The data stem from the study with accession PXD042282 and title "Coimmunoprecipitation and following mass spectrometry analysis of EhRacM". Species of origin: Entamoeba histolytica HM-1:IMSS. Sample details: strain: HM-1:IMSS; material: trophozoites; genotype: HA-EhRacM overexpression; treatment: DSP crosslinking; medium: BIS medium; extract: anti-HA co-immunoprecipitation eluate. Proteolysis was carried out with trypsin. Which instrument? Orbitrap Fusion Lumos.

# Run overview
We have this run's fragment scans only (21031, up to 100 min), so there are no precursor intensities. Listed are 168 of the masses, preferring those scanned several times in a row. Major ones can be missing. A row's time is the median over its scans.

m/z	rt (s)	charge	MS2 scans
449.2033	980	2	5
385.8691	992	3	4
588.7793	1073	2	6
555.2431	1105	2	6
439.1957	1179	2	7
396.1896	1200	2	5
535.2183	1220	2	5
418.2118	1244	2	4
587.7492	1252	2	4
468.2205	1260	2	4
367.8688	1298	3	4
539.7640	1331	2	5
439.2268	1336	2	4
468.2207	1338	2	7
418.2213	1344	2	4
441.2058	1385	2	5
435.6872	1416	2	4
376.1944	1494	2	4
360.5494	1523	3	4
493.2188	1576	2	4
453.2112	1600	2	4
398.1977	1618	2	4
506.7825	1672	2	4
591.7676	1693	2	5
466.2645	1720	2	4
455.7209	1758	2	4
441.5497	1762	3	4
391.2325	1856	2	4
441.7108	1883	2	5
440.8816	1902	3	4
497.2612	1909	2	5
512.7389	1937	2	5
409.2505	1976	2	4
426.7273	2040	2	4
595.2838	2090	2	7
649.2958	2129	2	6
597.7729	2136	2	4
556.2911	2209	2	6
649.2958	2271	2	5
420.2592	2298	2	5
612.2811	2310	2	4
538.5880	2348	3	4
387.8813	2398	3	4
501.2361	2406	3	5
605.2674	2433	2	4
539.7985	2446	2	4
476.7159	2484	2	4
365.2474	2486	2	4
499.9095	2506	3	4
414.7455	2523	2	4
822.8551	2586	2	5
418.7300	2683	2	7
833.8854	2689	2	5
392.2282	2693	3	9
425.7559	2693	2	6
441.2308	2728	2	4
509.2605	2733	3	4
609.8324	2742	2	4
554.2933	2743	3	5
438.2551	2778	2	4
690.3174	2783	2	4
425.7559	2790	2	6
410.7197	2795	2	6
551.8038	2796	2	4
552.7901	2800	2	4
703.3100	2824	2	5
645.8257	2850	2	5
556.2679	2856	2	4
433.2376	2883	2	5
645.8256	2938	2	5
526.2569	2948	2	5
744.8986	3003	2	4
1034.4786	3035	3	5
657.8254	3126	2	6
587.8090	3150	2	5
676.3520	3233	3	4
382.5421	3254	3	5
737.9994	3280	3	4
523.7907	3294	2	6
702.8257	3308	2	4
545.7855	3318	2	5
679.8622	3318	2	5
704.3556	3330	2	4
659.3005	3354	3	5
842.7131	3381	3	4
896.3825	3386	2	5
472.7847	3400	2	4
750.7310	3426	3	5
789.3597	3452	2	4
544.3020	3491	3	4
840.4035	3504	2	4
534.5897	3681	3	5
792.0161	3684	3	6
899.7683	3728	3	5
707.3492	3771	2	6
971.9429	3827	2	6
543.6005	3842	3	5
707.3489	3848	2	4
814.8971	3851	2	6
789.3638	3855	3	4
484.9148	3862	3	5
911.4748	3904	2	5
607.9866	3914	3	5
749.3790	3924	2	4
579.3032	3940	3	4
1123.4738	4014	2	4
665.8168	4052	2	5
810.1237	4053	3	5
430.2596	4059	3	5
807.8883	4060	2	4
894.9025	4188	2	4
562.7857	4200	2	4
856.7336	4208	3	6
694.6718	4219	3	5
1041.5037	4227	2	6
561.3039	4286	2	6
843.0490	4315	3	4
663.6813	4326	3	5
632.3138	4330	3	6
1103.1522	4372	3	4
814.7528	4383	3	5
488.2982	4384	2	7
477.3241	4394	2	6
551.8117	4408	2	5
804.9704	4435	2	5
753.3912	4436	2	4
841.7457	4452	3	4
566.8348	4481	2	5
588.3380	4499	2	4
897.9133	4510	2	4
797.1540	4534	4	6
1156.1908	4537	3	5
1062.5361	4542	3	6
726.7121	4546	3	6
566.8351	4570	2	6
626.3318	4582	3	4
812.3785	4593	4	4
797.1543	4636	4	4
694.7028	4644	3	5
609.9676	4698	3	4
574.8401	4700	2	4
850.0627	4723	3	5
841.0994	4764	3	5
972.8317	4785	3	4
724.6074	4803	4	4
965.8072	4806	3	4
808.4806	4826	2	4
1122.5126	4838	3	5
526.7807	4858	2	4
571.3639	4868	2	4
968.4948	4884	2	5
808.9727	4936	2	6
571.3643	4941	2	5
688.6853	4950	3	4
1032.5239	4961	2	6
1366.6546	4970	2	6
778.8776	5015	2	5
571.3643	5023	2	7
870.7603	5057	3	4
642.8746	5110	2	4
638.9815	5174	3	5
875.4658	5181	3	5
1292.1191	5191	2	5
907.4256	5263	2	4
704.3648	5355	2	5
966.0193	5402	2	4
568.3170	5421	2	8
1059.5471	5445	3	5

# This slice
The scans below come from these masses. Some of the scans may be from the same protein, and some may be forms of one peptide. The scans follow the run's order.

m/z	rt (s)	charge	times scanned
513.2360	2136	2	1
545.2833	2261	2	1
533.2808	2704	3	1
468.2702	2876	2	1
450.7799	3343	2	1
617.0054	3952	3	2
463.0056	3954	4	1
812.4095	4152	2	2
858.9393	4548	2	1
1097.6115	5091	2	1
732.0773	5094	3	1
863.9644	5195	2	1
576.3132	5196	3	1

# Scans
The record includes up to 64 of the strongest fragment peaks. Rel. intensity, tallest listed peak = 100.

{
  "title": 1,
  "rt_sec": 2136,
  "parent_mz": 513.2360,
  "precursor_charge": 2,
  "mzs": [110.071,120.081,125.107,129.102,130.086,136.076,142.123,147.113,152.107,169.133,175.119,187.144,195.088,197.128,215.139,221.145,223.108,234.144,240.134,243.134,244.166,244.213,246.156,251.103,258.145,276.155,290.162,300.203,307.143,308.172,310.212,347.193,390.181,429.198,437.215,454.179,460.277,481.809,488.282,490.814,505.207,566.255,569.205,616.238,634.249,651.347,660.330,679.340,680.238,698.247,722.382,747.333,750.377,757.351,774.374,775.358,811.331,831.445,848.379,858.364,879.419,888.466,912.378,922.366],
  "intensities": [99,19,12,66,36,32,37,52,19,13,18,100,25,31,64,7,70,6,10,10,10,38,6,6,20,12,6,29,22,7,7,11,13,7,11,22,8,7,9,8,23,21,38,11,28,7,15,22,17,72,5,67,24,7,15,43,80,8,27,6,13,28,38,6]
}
Proposed sequence: LTLEDM[Oxidation]C[Carbamidomethyl]K - 0.99
Protein: UDP-glucose 4-epimerase (EHI_192050, C4M746)
Peaks accounted for:
129.102	y1-H2O
130.086	y1-NH3
147.113	y1
187.144	a2
197.128	b2-H2O
215.139	b2
307.143	y2
310.212	b3-H2O
390.181	y3-CH4SO
454.179	y3
505.207	y4-CH4SO
569.205	y4
634.249	y5-CH4SO
680.238	y5-H2O
698.247	y5
747.333	y6-CH4SO
811.331	y6
848.379	y7-CH4SO
912.378	y7

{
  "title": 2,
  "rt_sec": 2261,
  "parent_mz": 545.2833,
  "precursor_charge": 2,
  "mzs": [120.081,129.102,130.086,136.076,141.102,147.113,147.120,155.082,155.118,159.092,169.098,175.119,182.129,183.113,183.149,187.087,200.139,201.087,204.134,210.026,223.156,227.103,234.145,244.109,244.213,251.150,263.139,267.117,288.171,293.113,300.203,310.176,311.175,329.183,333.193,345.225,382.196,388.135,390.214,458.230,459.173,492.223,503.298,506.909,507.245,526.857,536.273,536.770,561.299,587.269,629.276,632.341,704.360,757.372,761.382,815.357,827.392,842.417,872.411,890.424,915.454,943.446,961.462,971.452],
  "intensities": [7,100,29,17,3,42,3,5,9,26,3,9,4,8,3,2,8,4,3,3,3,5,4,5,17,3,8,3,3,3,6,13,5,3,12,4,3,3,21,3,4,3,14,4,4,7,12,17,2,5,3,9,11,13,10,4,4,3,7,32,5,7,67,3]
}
Proposed sequence: KAEEELGWK - 0.99
Protein: UDP-glucose 4-epimerase (EHI_192050, C4M746)
Peaks accounted for:
129.102	y1-H2O
130.086	y1-NH3
147.113	y1
159.092	imm(W)
182.129	b2-H2O
183.113	b2-NH3
200.139	b2
201.087	internal-AE
244.109	internal-GW
311.175	b3-H2O
329.183	b3
333.193	y2
388.135	internal-EEE
390.214	y3
459.173	internal-AEEE
503.298	y4
536.273	precursor-H2O 2+
536.770	precursor-NH3 2+
587.269	b5
632.341	y5
757.372	b7
761.382	y6
872.411	y7-H2O
890.424	y7
915.454	a8
943.446	b8
961.462	y8

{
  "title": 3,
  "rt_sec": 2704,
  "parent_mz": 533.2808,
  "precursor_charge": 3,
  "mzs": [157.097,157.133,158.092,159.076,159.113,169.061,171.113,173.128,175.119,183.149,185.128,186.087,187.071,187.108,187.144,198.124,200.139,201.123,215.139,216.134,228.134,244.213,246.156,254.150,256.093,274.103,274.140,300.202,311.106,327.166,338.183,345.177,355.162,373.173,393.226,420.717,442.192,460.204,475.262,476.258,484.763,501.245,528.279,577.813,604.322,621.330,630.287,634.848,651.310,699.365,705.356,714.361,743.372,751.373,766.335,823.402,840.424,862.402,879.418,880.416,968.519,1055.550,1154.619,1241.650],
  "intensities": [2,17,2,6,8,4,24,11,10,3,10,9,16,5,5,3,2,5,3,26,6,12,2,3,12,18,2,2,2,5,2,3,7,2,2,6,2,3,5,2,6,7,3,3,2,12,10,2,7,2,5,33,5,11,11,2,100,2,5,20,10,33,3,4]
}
Proposed sequence: AVGESVSKPIEYYR - 0.99
Protein: UDP-glucose 4-epimerase (EHI_192050, C4M746)
Peaks accounted for:
157.097	internal-VG
158.092	y1-NH3
159.076	internal-GE-CO
159.113	internal-SV-CO
169.061	internal-GE-H2O
171.113	b2
175.119	y1
187.071	internal-GE
187.108	internal-SV
198.124	internal-SK-H2O
200.139	a3
216.134	internal-SK
228.134	b3
256.093	internal-GES-H2O
274.103	internal-GES
274.140	internal-SVS
338.183	y2
373.173	internal-VGES
420.717	y6 2+
476.258	b10-NH3 2+
484.763	y7 2+
501.245	y3
528.279	y8 2+
577.813	y9 2+
621.330	y10 2+
630.287	y4
705.356	y12-H2O 2+
714.361	y12 2+
743.372	y5
823.402	y6-NH3
840.424	y6
968.519	y7
1055.550	y8
1154.619	y9
1241.650	y10

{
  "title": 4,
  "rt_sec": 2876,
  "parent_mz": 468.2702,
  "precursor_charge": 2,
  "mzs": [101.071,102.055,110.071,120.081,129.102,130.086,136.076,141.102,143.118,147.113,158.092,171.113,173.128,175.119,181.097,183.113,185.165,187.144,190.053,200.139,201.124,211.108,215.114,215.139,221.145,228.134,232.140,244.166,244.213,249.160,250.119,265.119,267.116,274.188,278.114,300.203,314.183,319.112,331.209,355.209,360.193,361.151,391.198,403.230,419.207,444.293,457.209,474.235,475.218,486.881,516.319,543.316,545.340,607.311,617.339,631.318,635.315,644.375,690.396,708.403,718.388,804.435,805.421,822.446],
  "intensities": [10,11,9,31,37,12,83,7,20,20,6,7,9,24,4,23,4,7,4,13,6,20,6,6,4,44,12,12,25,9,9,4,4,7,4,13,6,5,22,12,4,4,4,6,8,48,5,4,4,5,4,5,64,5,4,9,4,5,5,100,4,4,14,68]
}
Proposed sequence: INYTIVGR - 0.99
Protein: UDP-glucose 4-epimerase (EHI_192050, C4M746)
Peaks accounted for:
136.076	imm(Y)
158.092	y1-NH3
175.119	y1
187.144	internal-TI-CO
200.139	a2
211.108	b2-NH3
215.114	y2-NH3
215.139	internal-TI
228.134	b2
232.140	y2
250.119	internal-NY-CO
265.119	internal-YT
278.114	internal-NY
314.183	y3-NH3
331.209	y3
391.198	b3
444.293	y4
474.235	b4-H2O
475.218	b4-NH3
545.340	y5
690.396	y6-H2O
708.403	y6
804.435	y7-H2O
805.421	y7-NH3
822.446	y7

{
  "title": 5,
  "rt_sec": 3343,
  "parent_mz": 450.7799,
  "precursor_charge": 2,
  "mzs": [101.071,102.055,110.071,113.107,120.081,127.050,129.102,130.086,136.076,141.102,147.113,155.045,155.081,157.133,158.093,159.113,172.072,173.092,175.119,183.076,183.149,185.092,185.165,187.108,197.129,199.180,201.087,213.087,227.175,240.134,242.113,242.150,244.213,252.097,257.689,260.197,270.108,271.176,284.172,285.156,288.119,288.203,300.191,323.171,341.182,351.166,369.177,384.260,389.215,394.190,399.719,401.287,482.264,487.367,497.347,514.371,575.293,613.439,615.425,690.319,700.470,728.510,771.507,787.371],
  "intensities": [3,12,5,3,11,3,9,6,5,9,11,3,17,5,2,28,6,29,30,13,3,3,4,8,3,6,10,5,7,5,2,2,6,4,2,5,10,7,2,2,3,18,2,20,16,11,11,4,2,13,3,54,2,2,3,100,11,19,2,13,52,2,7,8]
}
Proposed sequence: EASVILLR - 0.99
Protein: UDP-glucose 4-epimerase (EHI_192050, C4M746)
Peaks accounted for:
102.055	a1
158.093	y1-NH3
159.113	internal-SV-CO
173.092	a2
175.119	y1
183.076	b2-H2O
187.108	internal-SV
199.180	internal-IL-CO
201.087	b2
227.175	internal-IL
257.689	y4 2+
270.108	b3-H2O
271.176	y2-NH3
288.119	b3
288.203	y2
300.191	internal-SVI
369.177	b4-H2O
384.260	y3-NH3
401.287	y3
482.264	b5-H2O
497.347	y4-NH3
514.371	y4
613.439	y5
700.470	y6
771.507	y7

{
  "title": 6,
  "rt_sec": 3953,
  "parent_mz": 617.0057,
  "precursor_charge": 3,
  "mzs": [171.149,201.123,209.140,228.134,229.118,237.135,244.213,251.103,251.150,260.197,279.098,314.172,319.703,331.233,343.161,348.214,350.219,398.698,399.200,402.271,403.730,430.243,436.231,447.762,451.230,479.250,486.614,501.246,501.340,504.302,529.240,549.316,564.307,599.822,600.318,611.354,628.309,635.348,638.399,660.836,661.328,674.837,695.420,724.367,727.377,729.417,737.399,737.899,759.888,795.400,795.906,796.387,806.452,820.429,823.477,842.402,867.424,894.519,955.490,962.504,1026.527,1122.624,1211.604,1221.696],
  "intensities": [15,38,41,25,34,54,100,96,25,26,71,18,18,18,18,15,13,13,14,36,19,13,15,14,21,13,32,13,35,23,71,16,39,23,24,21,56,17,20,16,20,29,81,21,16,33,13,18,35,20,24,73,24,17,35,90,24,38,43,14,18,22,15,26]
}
Proposed sequence: DYIHVVDLAQGHVAALK - 0.99
Protein: UDP-glucose 4-epimerase (EHI_192050, C4M746)
Peaks accounted for:
201.123	internal-DL-CO
209.140	internal-HV-CO
229.118	internal-DL
237.135	internal-HV
251.103	a2
251.150	internal-IH
260.197	y2
279.098	b2
314.172	internal-VVD
319.703	y6 2+
331.233	y3
348.214	y7 2+
350.219	internal-IHV
402.271	y4
403.730	y8-NH3 2+
447.762	y9 2+
451.230	internal-HVVD
486.614	y14 3+
501.246	a4
501.340	y5
504.302	y10 2+
529.240	b4
600.318	a5
611.354	y12 2+
628.309	b5
638.399	y6
674.837	b12 2+
695.420	y7
724.367	b13 2+
727.377	b6
729.417	y14 2+
759.888	b14 2+
795.400	b15 2+
795.906	b15 2+ iso1
806.452	y8-NH3
823.477	y8
842.402	b7
894.519	y9
955.490	b8
1026.527	b9
1122.624	y11
1211.604	b11
1221.696	y12

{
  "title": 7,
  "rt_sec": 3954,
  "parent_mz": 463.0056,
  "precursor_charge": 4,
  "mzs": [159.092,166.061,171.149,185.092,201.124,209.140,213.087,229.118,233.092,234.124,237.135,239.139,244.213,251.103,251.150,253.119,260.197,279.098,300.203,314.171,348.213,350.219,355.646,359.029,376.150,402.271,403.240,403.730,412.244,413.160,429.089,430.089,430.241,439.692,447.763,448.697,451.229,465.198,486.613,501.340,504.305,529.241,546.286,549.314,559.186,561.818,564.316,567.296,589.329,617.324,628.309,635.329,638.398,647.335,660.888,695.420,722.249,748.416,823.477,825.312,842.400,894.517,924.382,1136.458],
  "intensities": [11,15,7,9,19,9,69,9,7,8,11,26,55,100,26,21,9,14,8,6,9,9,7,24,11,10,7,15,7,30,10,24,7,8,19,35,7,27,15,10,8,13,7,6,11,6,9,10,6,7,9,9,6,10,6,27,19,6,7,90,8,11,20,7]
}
Same neutral mass as scan 6, at another charge and at about the same time. Recurring here: that scan's y6, y7, y7 2+, y8, y9, y9 2+, y10 2+ and y14 3+.
Proposed sequence: DYIHVVDLAQGHVAALK - 0.99
Protein: UDP-glucose 4-epimerase (EHI_192050, C4M746)
Peaks accounted for:
251.103	a2
260.197	y2
279.098	b2
314.171	internal-VVD
348.213	y7 2+
350.219	internal-IHV
402.271	y4
403.730	y8-NH3 2+
412.244	y8 2+
447.763	y9 2+
451.229	internal-HVVD
486.613	y14 3+
501.340	y5
504.305	y10 2+
529.241	b4
561.818	y11 2+
628.309	b5
638.398	y6
660.888	y13 2+
695.420	y7
823.477	y8
842.400	b7
894.517	y9

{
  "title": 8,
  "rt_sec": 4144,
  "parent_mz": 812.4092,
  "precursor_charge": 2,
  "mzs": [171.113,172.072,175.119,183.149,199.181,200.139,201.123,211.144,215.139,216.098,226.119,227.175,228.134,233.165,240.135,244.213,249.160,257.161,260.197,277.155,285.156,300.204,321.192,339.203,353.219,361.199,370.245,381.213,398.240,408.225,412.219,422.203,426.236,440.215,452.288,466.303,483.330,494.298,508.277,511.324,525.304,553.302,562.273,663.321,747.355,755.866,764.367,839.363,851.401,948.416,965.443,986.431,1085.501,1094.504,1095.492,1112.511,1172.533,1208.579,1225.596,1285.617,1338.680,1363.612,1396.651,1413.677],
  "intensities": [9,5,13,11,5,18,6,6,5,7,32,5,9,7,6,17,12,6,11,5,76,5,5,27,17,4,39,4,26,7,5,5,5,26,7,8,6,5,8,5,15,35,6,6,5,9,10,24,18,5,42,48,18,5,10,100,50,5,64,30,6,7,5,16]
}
Proposed sequence: LPQLSVFGNDYNTR - 0.99
Protein: UDP-glucose 4-epimerase (EHI_192050, C4M746)
Peaks accounted for:
175.119	y1
183.149	a2
211.144	b2
321.192	b3-H2O
339.203	b3
426.236	internal-PQLS
452.288	b4
525.304	internal-PQLSV
747.355	y13-NH3 2+
755.866	y13 2+
839.363	y7
986.431	y8
1085.501	y9
1172.533	y10
1285.617	y11
1396.651	y12-NH3
1413.677	y12

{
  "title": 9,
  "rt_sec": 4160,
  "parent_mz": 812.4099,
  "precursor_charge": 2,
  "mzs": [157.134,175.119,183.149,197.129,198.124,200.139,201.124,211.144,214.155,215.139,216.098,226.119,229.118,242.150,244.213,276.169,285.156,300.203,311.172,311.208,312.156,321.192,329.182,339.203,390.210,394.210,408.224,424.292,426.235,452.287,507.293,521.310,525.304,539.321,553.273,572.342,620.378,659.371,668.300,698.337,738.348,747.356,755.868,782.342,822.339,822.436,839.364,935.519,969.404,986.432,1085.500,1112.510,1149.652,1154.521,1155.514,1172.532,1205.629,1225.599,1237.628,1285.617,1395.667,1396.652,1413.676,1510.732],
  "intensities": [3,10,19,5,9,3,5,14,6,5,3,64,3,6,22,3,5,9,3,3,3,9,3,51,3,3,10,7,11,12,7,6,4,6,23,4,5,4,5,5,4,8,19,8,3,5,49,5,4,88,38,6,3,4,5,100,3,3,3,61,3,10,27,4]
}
The same precursor as scan 8 and at about the same time. The peaks in common include scan 8's y1, y7, y8, y9, y10, y11, y12 and y13 2+.
Proposed sequence: LPQLSVFGNDYNTR - 0.99
Protein: UDP-glucose 4-epimerase (EHI_192050, C4M746)
Peaks accounted for:
175.119	y1
183.149	a2
198.124	internal-PQ-CO
201.124	internal-LS
211.144	b2
214.155	internal-QL-CO
216.098	internal-NT
226.119	internal-PQ
242.150	internal-QL
276.169	y2
311.172	internal-QLS-H2O
311.208	a3
321.192	b3-H2O
329.182	internal-QLS
339.203	b3
390.210	y3
424.292	a4
426.235	internal-PQLS
452.287	b4
521.310	b5-H2O
525.304	internal-PQLSV
539.321	b5
553.273	y4
620.378	b6-H2O
668.300	y5
698.337	y12-H2O 2+
747.356	y13-NH3 2+
755.868	y13 2+
782.342	y6
822.339	y7-NH3
839.364	y7
969.404	y8-NH3
986.432	y8
1085.500	y9
1154.521	y10-H2O
1155.514	y10-NH3
1172.532	y10
1285.617	y11
1395.667	y12-H2O
1396.652	y12-NH3
1413.676	y12
1510.732	y13

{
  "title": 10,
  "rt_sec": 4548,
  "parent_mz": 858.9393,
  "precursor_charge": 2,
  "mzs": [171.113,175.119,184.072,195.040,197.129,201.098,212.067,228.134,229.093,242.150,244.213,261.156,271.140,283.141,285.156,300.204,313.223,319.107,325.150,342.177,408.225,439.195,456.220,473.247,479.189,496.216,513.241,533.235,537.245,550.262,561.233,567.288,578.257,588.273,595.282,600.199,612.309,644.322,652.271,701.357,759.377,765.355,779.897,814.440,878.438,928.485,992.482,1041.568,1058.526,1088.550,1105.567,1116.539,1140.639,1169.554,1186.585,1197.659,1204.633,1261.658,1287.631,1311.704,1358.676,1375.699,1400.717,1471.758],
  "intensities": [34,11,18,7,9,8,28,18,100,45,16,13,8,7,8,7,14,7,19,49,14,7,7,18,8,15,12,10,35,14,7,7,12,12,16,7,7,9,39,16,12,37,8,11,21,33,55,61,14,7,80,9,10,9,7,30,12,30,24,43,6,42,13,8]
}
Proposed sequence: NNLNGVLNLLDSM[Oxidation]QR - 0.99
Protein: UDP-glucose 4-epimerase (EHI_192050, C4M746)
Peaks accounted for:
175.119	y1
201.098	a2
212.067	b2-NH3
228.134	internal-NL
229.093	b2
271.140	internal-NGV
285.156	internal-LNG
325.150	b3-NH3
342.177	b3
439.195	b4-NH3
456.220	b4
473.247	y4-CH4SO
496.216	b5-NH3
513.241	b5
537.245	y4
588.273	y5-CH4SO
595.282	b6-NH3
612.309	b6
652.271	y5
701.357	y6-CH4SO
765.355	y6
814.440	y7-CH4SO
878.438	y7
928.485	y8-CH4SO
992.482	y8
1041.568	y9-CH4SO
1088.550	y9-NH3
1105.567	y9
1140.639	y10-CH4SO
1197.659	y11-CH4SO
1204.633	y10
1261.658	y11
1311.704	y12-CH4SO
1358.676	y12-NH3
1375.699	y12
1471.758	y13-NH3

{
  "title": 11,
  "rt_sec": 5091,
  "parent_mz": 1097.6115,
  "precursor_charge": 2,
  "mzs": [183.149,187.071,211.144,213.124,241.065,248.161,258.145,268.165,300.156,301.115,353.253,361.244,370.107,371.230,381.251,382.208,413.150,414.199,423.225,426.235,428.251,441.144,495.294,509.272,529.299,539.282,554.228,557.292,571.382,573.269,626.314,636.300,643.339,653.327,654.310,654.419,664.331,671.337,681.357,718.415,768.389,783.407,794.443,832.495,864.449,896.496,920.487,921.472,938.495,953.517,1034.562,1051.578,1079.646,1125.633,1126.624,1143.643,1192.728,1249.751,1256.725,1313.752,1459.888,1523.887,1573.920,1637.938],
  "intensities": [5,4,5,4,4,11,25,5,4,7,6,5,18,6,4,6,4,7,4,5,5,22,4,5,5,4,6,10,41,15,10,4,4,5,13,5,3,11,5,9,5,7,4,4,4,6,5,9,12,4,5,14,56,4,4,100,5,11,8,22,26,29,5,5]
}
Proposed sequence: SGLLGENPLGIPTNLM[Oxidation]PIITK - 0.99
Protein: UDP-glucose 4-epimerase (EHI_192050, C4M746)
Peaks accounted for:
183.149	internal-PL-CO
187.071	internal-GE
211.144	internal-PL
248.161	y2
258.145	b3
268.165	internal-PLG
300.156	internal-LGE
301.115	internal-GEN
361.244	y3
371.230	b4
381.251	internal-PLGI
382.208	internal-NPLG
414.199	internal-LGEN
426.235	internal-IPTN
428.251	b5
529.299	a6
539.282	b6-H2O
557.292	b6
571.382	y5
573.269	internal-PTNLM[Oxidation]
643.339	a7
653.327	b7-H2O
654.310	b7-NH3
654.419	y6-CH4SO
671.337	b7
718.415	y6
768.389	b8
864.449	b9-NH3
920.487	b10-H2O
921.472	b10-NH3
938.495	b10
1051.578	b11
1079.646	y10-CH4SO
1125.633	y10-H2O
1126.624	y10-NH3
1143.643	y10
1192.728	y11-CH4SO
1249.751	y12-CH4SO
1256.725	y11
1313.752	y12
1459.888	y14-CH4SO
1523.887	y14
1637.938	y15

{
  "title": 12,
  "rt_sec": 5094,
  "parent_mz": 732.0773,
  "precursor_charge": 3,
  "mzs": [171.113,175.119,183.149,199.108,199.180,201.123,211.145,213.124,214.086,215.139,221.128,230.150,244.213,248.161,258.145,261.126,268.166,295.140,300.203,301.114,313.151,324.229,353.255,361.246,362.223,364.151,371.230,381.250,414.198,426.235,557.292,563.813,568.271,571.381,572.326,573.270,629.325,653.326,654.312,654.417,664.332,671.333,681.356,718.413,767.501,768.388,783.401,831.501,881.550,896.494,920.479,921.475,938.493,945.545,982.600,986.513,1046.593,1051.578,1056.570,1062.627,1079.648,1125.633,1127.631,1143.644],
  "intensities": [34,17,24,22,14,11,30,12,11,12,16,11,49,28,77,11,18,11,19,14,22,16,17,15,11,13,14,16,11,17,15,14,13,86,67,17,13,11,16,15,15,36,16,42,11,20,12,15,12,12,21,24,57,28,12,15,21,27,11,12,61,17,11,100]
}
The same neutral mass as scan 11, at another charge and at about the same time. The peaks in common include that scan's b8, b10, b11, y2, y3, y5, y6 and y10.
Proposed sequence: SGLLGENPLGIPTNLM[Oxidation]PIITK - 0.99
Protein: UDP-glucose 4-epimerase (EHI_192050, C4M746)
Peaks accounted for:
171.113	internal-GL
183.149	internal-PL-CO
199.108	internal-PT
211.145	internal-PL
215.139	internal-IT
230.150	a3
248.161	y2
258.145	b3
261.126	internal-LM[Oxidation]
268.166	internal-PLG
295.140	internal-PTN-H2O
301.114	internal-GEN
313.151	internal-PTN
324.229	internal-PII
361.246	y3
371.230	b4
381.250	internal-PLGI
414.198	internal-LGEN
426.235	internal-IPTN
557.292	b6
563.813	y10-NH3 2+
571.381	y5
572.326	y10 2+
573.270	internal-PTNLM[Oxidation]
653.326	b7-H2O
654.312	b7-NH3
654.417	y6-CH4SO
671.333	b7
718.413	y6
767.501	y7-CH4SO
768.388	b8
831.501	y7
881.550	y8-CH4SO
920.479	b10-H2O
921.475	b10-NH3
938.493	b10
945.545	y8
1046.593	y9
1051.578	b11
1079.648	y10-CH4SO
1125.633	y10-H2O
1143.644	y10

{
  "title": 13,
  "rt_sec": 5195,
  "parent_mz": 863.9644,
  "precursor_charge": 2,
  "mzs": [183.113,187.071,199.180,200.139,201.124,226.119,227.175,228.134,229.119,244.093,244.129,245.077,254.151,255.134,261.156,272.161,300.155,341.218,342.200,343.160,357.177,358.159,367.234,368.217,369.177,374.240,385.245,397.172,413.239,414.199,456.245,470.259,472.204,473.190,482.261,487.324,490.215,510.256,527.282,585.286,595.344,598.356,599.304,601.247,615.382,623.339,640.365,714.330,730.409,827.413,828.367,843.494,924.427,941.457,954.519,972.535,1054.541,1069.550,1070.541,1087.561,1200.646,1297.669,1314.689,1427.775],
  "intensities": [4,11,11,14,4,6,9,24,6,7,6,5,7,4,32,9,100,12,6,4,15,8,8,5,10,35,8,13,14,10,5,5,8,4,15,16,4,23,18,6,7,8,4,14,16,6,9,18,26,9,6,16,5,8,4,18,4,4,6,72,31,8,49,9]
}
Proposed sequence: ADLLNIDEIDQILNK - 0.99
Protein: UDP-glucose 4-epimerase (EHI_192050, C4M746)
Peaks accounted for:
187.071	b2
199.180	internal-LL-CO
200.139	internal-LN-CO
201.124	internal-DL-CO
227.175	internal-LL
228.134	internal-LN
229.119	internal-DL
244.093	internal-DQ
244.129	y2-NH3
245.077	internal-DE
261.156	y2
272.161	a3
300.155	b3
341.218	internal-LLN
342.200	internal-DLL
343.160	internal-NID
357.177	internal-IDQ
358.159	internal-IDE
374.240	y3
385.245	a4
413.239	b4
456.245	internal-DLLN
470.259	internal-IDQI
472.204	internal-NIDE
473.190	internal-DEID
487.324	y4
510.256	b5-NH3
527.282	b5
598.356	y5-NH3
615.382	y5
623.339	b6-NH3
640.365	b6
730.409	y6
843.494	y7
954.519	y8-H2O
972.535	y8
1069.550	y9-H2O
1070.541	y9-NH3
1087.561	y9
1200.646	y10
1297.669	y11-NH3
1314.689	y11
1427.775	y12

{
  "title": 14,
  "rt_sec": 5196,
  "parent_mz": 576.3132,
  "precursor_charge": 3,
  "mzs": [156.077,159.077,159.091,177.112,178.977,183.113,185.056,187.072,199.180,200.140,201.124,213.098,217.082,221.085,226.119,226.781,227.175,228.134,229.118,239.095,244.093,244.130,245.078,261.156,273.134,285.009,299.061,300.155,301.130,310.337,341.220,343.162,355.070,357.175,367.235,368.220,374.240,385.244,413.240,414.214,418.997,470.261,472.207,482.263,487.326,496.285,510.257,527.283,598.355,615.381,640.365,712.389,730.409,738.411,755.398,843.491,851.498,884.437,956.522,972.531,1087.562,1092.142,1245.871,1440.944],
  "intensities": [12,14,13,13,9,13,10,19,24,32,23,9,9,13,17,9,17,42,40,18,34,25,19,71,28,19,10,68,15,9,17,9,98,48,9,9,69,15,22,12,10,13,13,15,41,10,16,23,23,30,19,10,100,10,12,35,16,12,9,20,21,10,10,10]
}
The same neutral mass as scan 13, at another charge and at about the same time. The peaks in common include scan 13's y2, y3, y4, y5, y6, y7, y8 and y9.
Proposed sequence: ADLLNIDEIDQILNK - 0.99
Protein: UDP-glucose 4-epimerase (EHI_192050, C4M746)
Peaks accounted for:
159.077	a2
187.072	b2
199.180	internal-LL-CO
200.140	internal-LN-CO
201.124	internal-DL-CO
217.082	internal-DE-CO
227.175	internal-LL
228.134	internal-LN
229.118	internal-DL
244.093	internal-DQ
244.130	y2-NH3
245.078	internal-DE
261.156	y2
300.155	b3
341.220	internal-LLN
343.162	internal-NID
357.175	internal-IDQ
374.240	y3
385.244	a4
413.240	b4
470.261	internal-IDQI
472.207	internal-NIDE
487.326	y4
510.257	b5-NH3
527.283	b5
598.355	y5-NH3
615.381	y5
640.365	b6
730.409	y6
755.398	b7
843.491	y7
884.437	b8
972.531	y8
1087.562	y9

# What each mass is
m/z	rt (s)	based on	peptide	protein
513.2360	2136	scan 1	LTLEDM[Oxidation]C[Carbamidomethyl]K	UDP-glucose 4-epimerase (C4M746)
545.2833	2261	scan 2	KAEEELGWK	UDP-glucose 4-epimerase (C4M746)
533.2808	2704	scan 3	AVGESVSKPIEYYR	UDP-glucose 4-epimerase (C4M746)
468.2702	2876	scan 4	INYTIVGR	UDP-glucose 4-epimerase (C4M746)
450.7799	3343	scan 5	EASVILLR	UDP-glucose 4-epimerase (C4M746)
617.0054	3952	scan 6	DYIHVVDLAQGHVAALK	UDP-glucose 4-epimerase (C4M746)
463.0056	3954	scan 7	DYIHVVDLAQGHVAALK	UDP-glucose 4-epimerase (C4M746)
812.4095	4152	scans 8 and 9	LPQLSVFGNDYNTR	UDP-glucose 4-epimerase (C4M746)
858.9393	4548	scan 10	NNLNGVLNLLDSM[Oxidation]QR	UDP-glucose 4-epimerase (C4M746)
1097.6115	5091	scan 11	SGLLGENPLGIPTNLM[Oxidation]PIITK	UDP-glucose 4-epimerase (C4M746)
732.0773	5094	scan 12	SGLLGENPLGIPTNLM[Oxidation]PIITK	UDP-glucose 4-epimerase (C4M746)
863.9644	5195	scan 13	ADLLNIDEIDQILNK	UDP-glucose 4-epimerase (C4M746)
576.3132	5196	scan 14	ADLLNIDEIDQILNK	UDP-glucose 4-epimerase (C4M746)

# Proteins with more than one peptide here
- Scans 1, 2, 3, 4, 5, 6, 7, 8, 9, 10, 11, 12, 13 and 14: 10 peptides of UDP-glucose 4-epimerase (EHI_192050, C4M746). These scans cover residues 62-76, 90-118, 174-181, 191-211, 217-230, 237-253, 289-296, 310-318 and 321-328 of its 341 residues.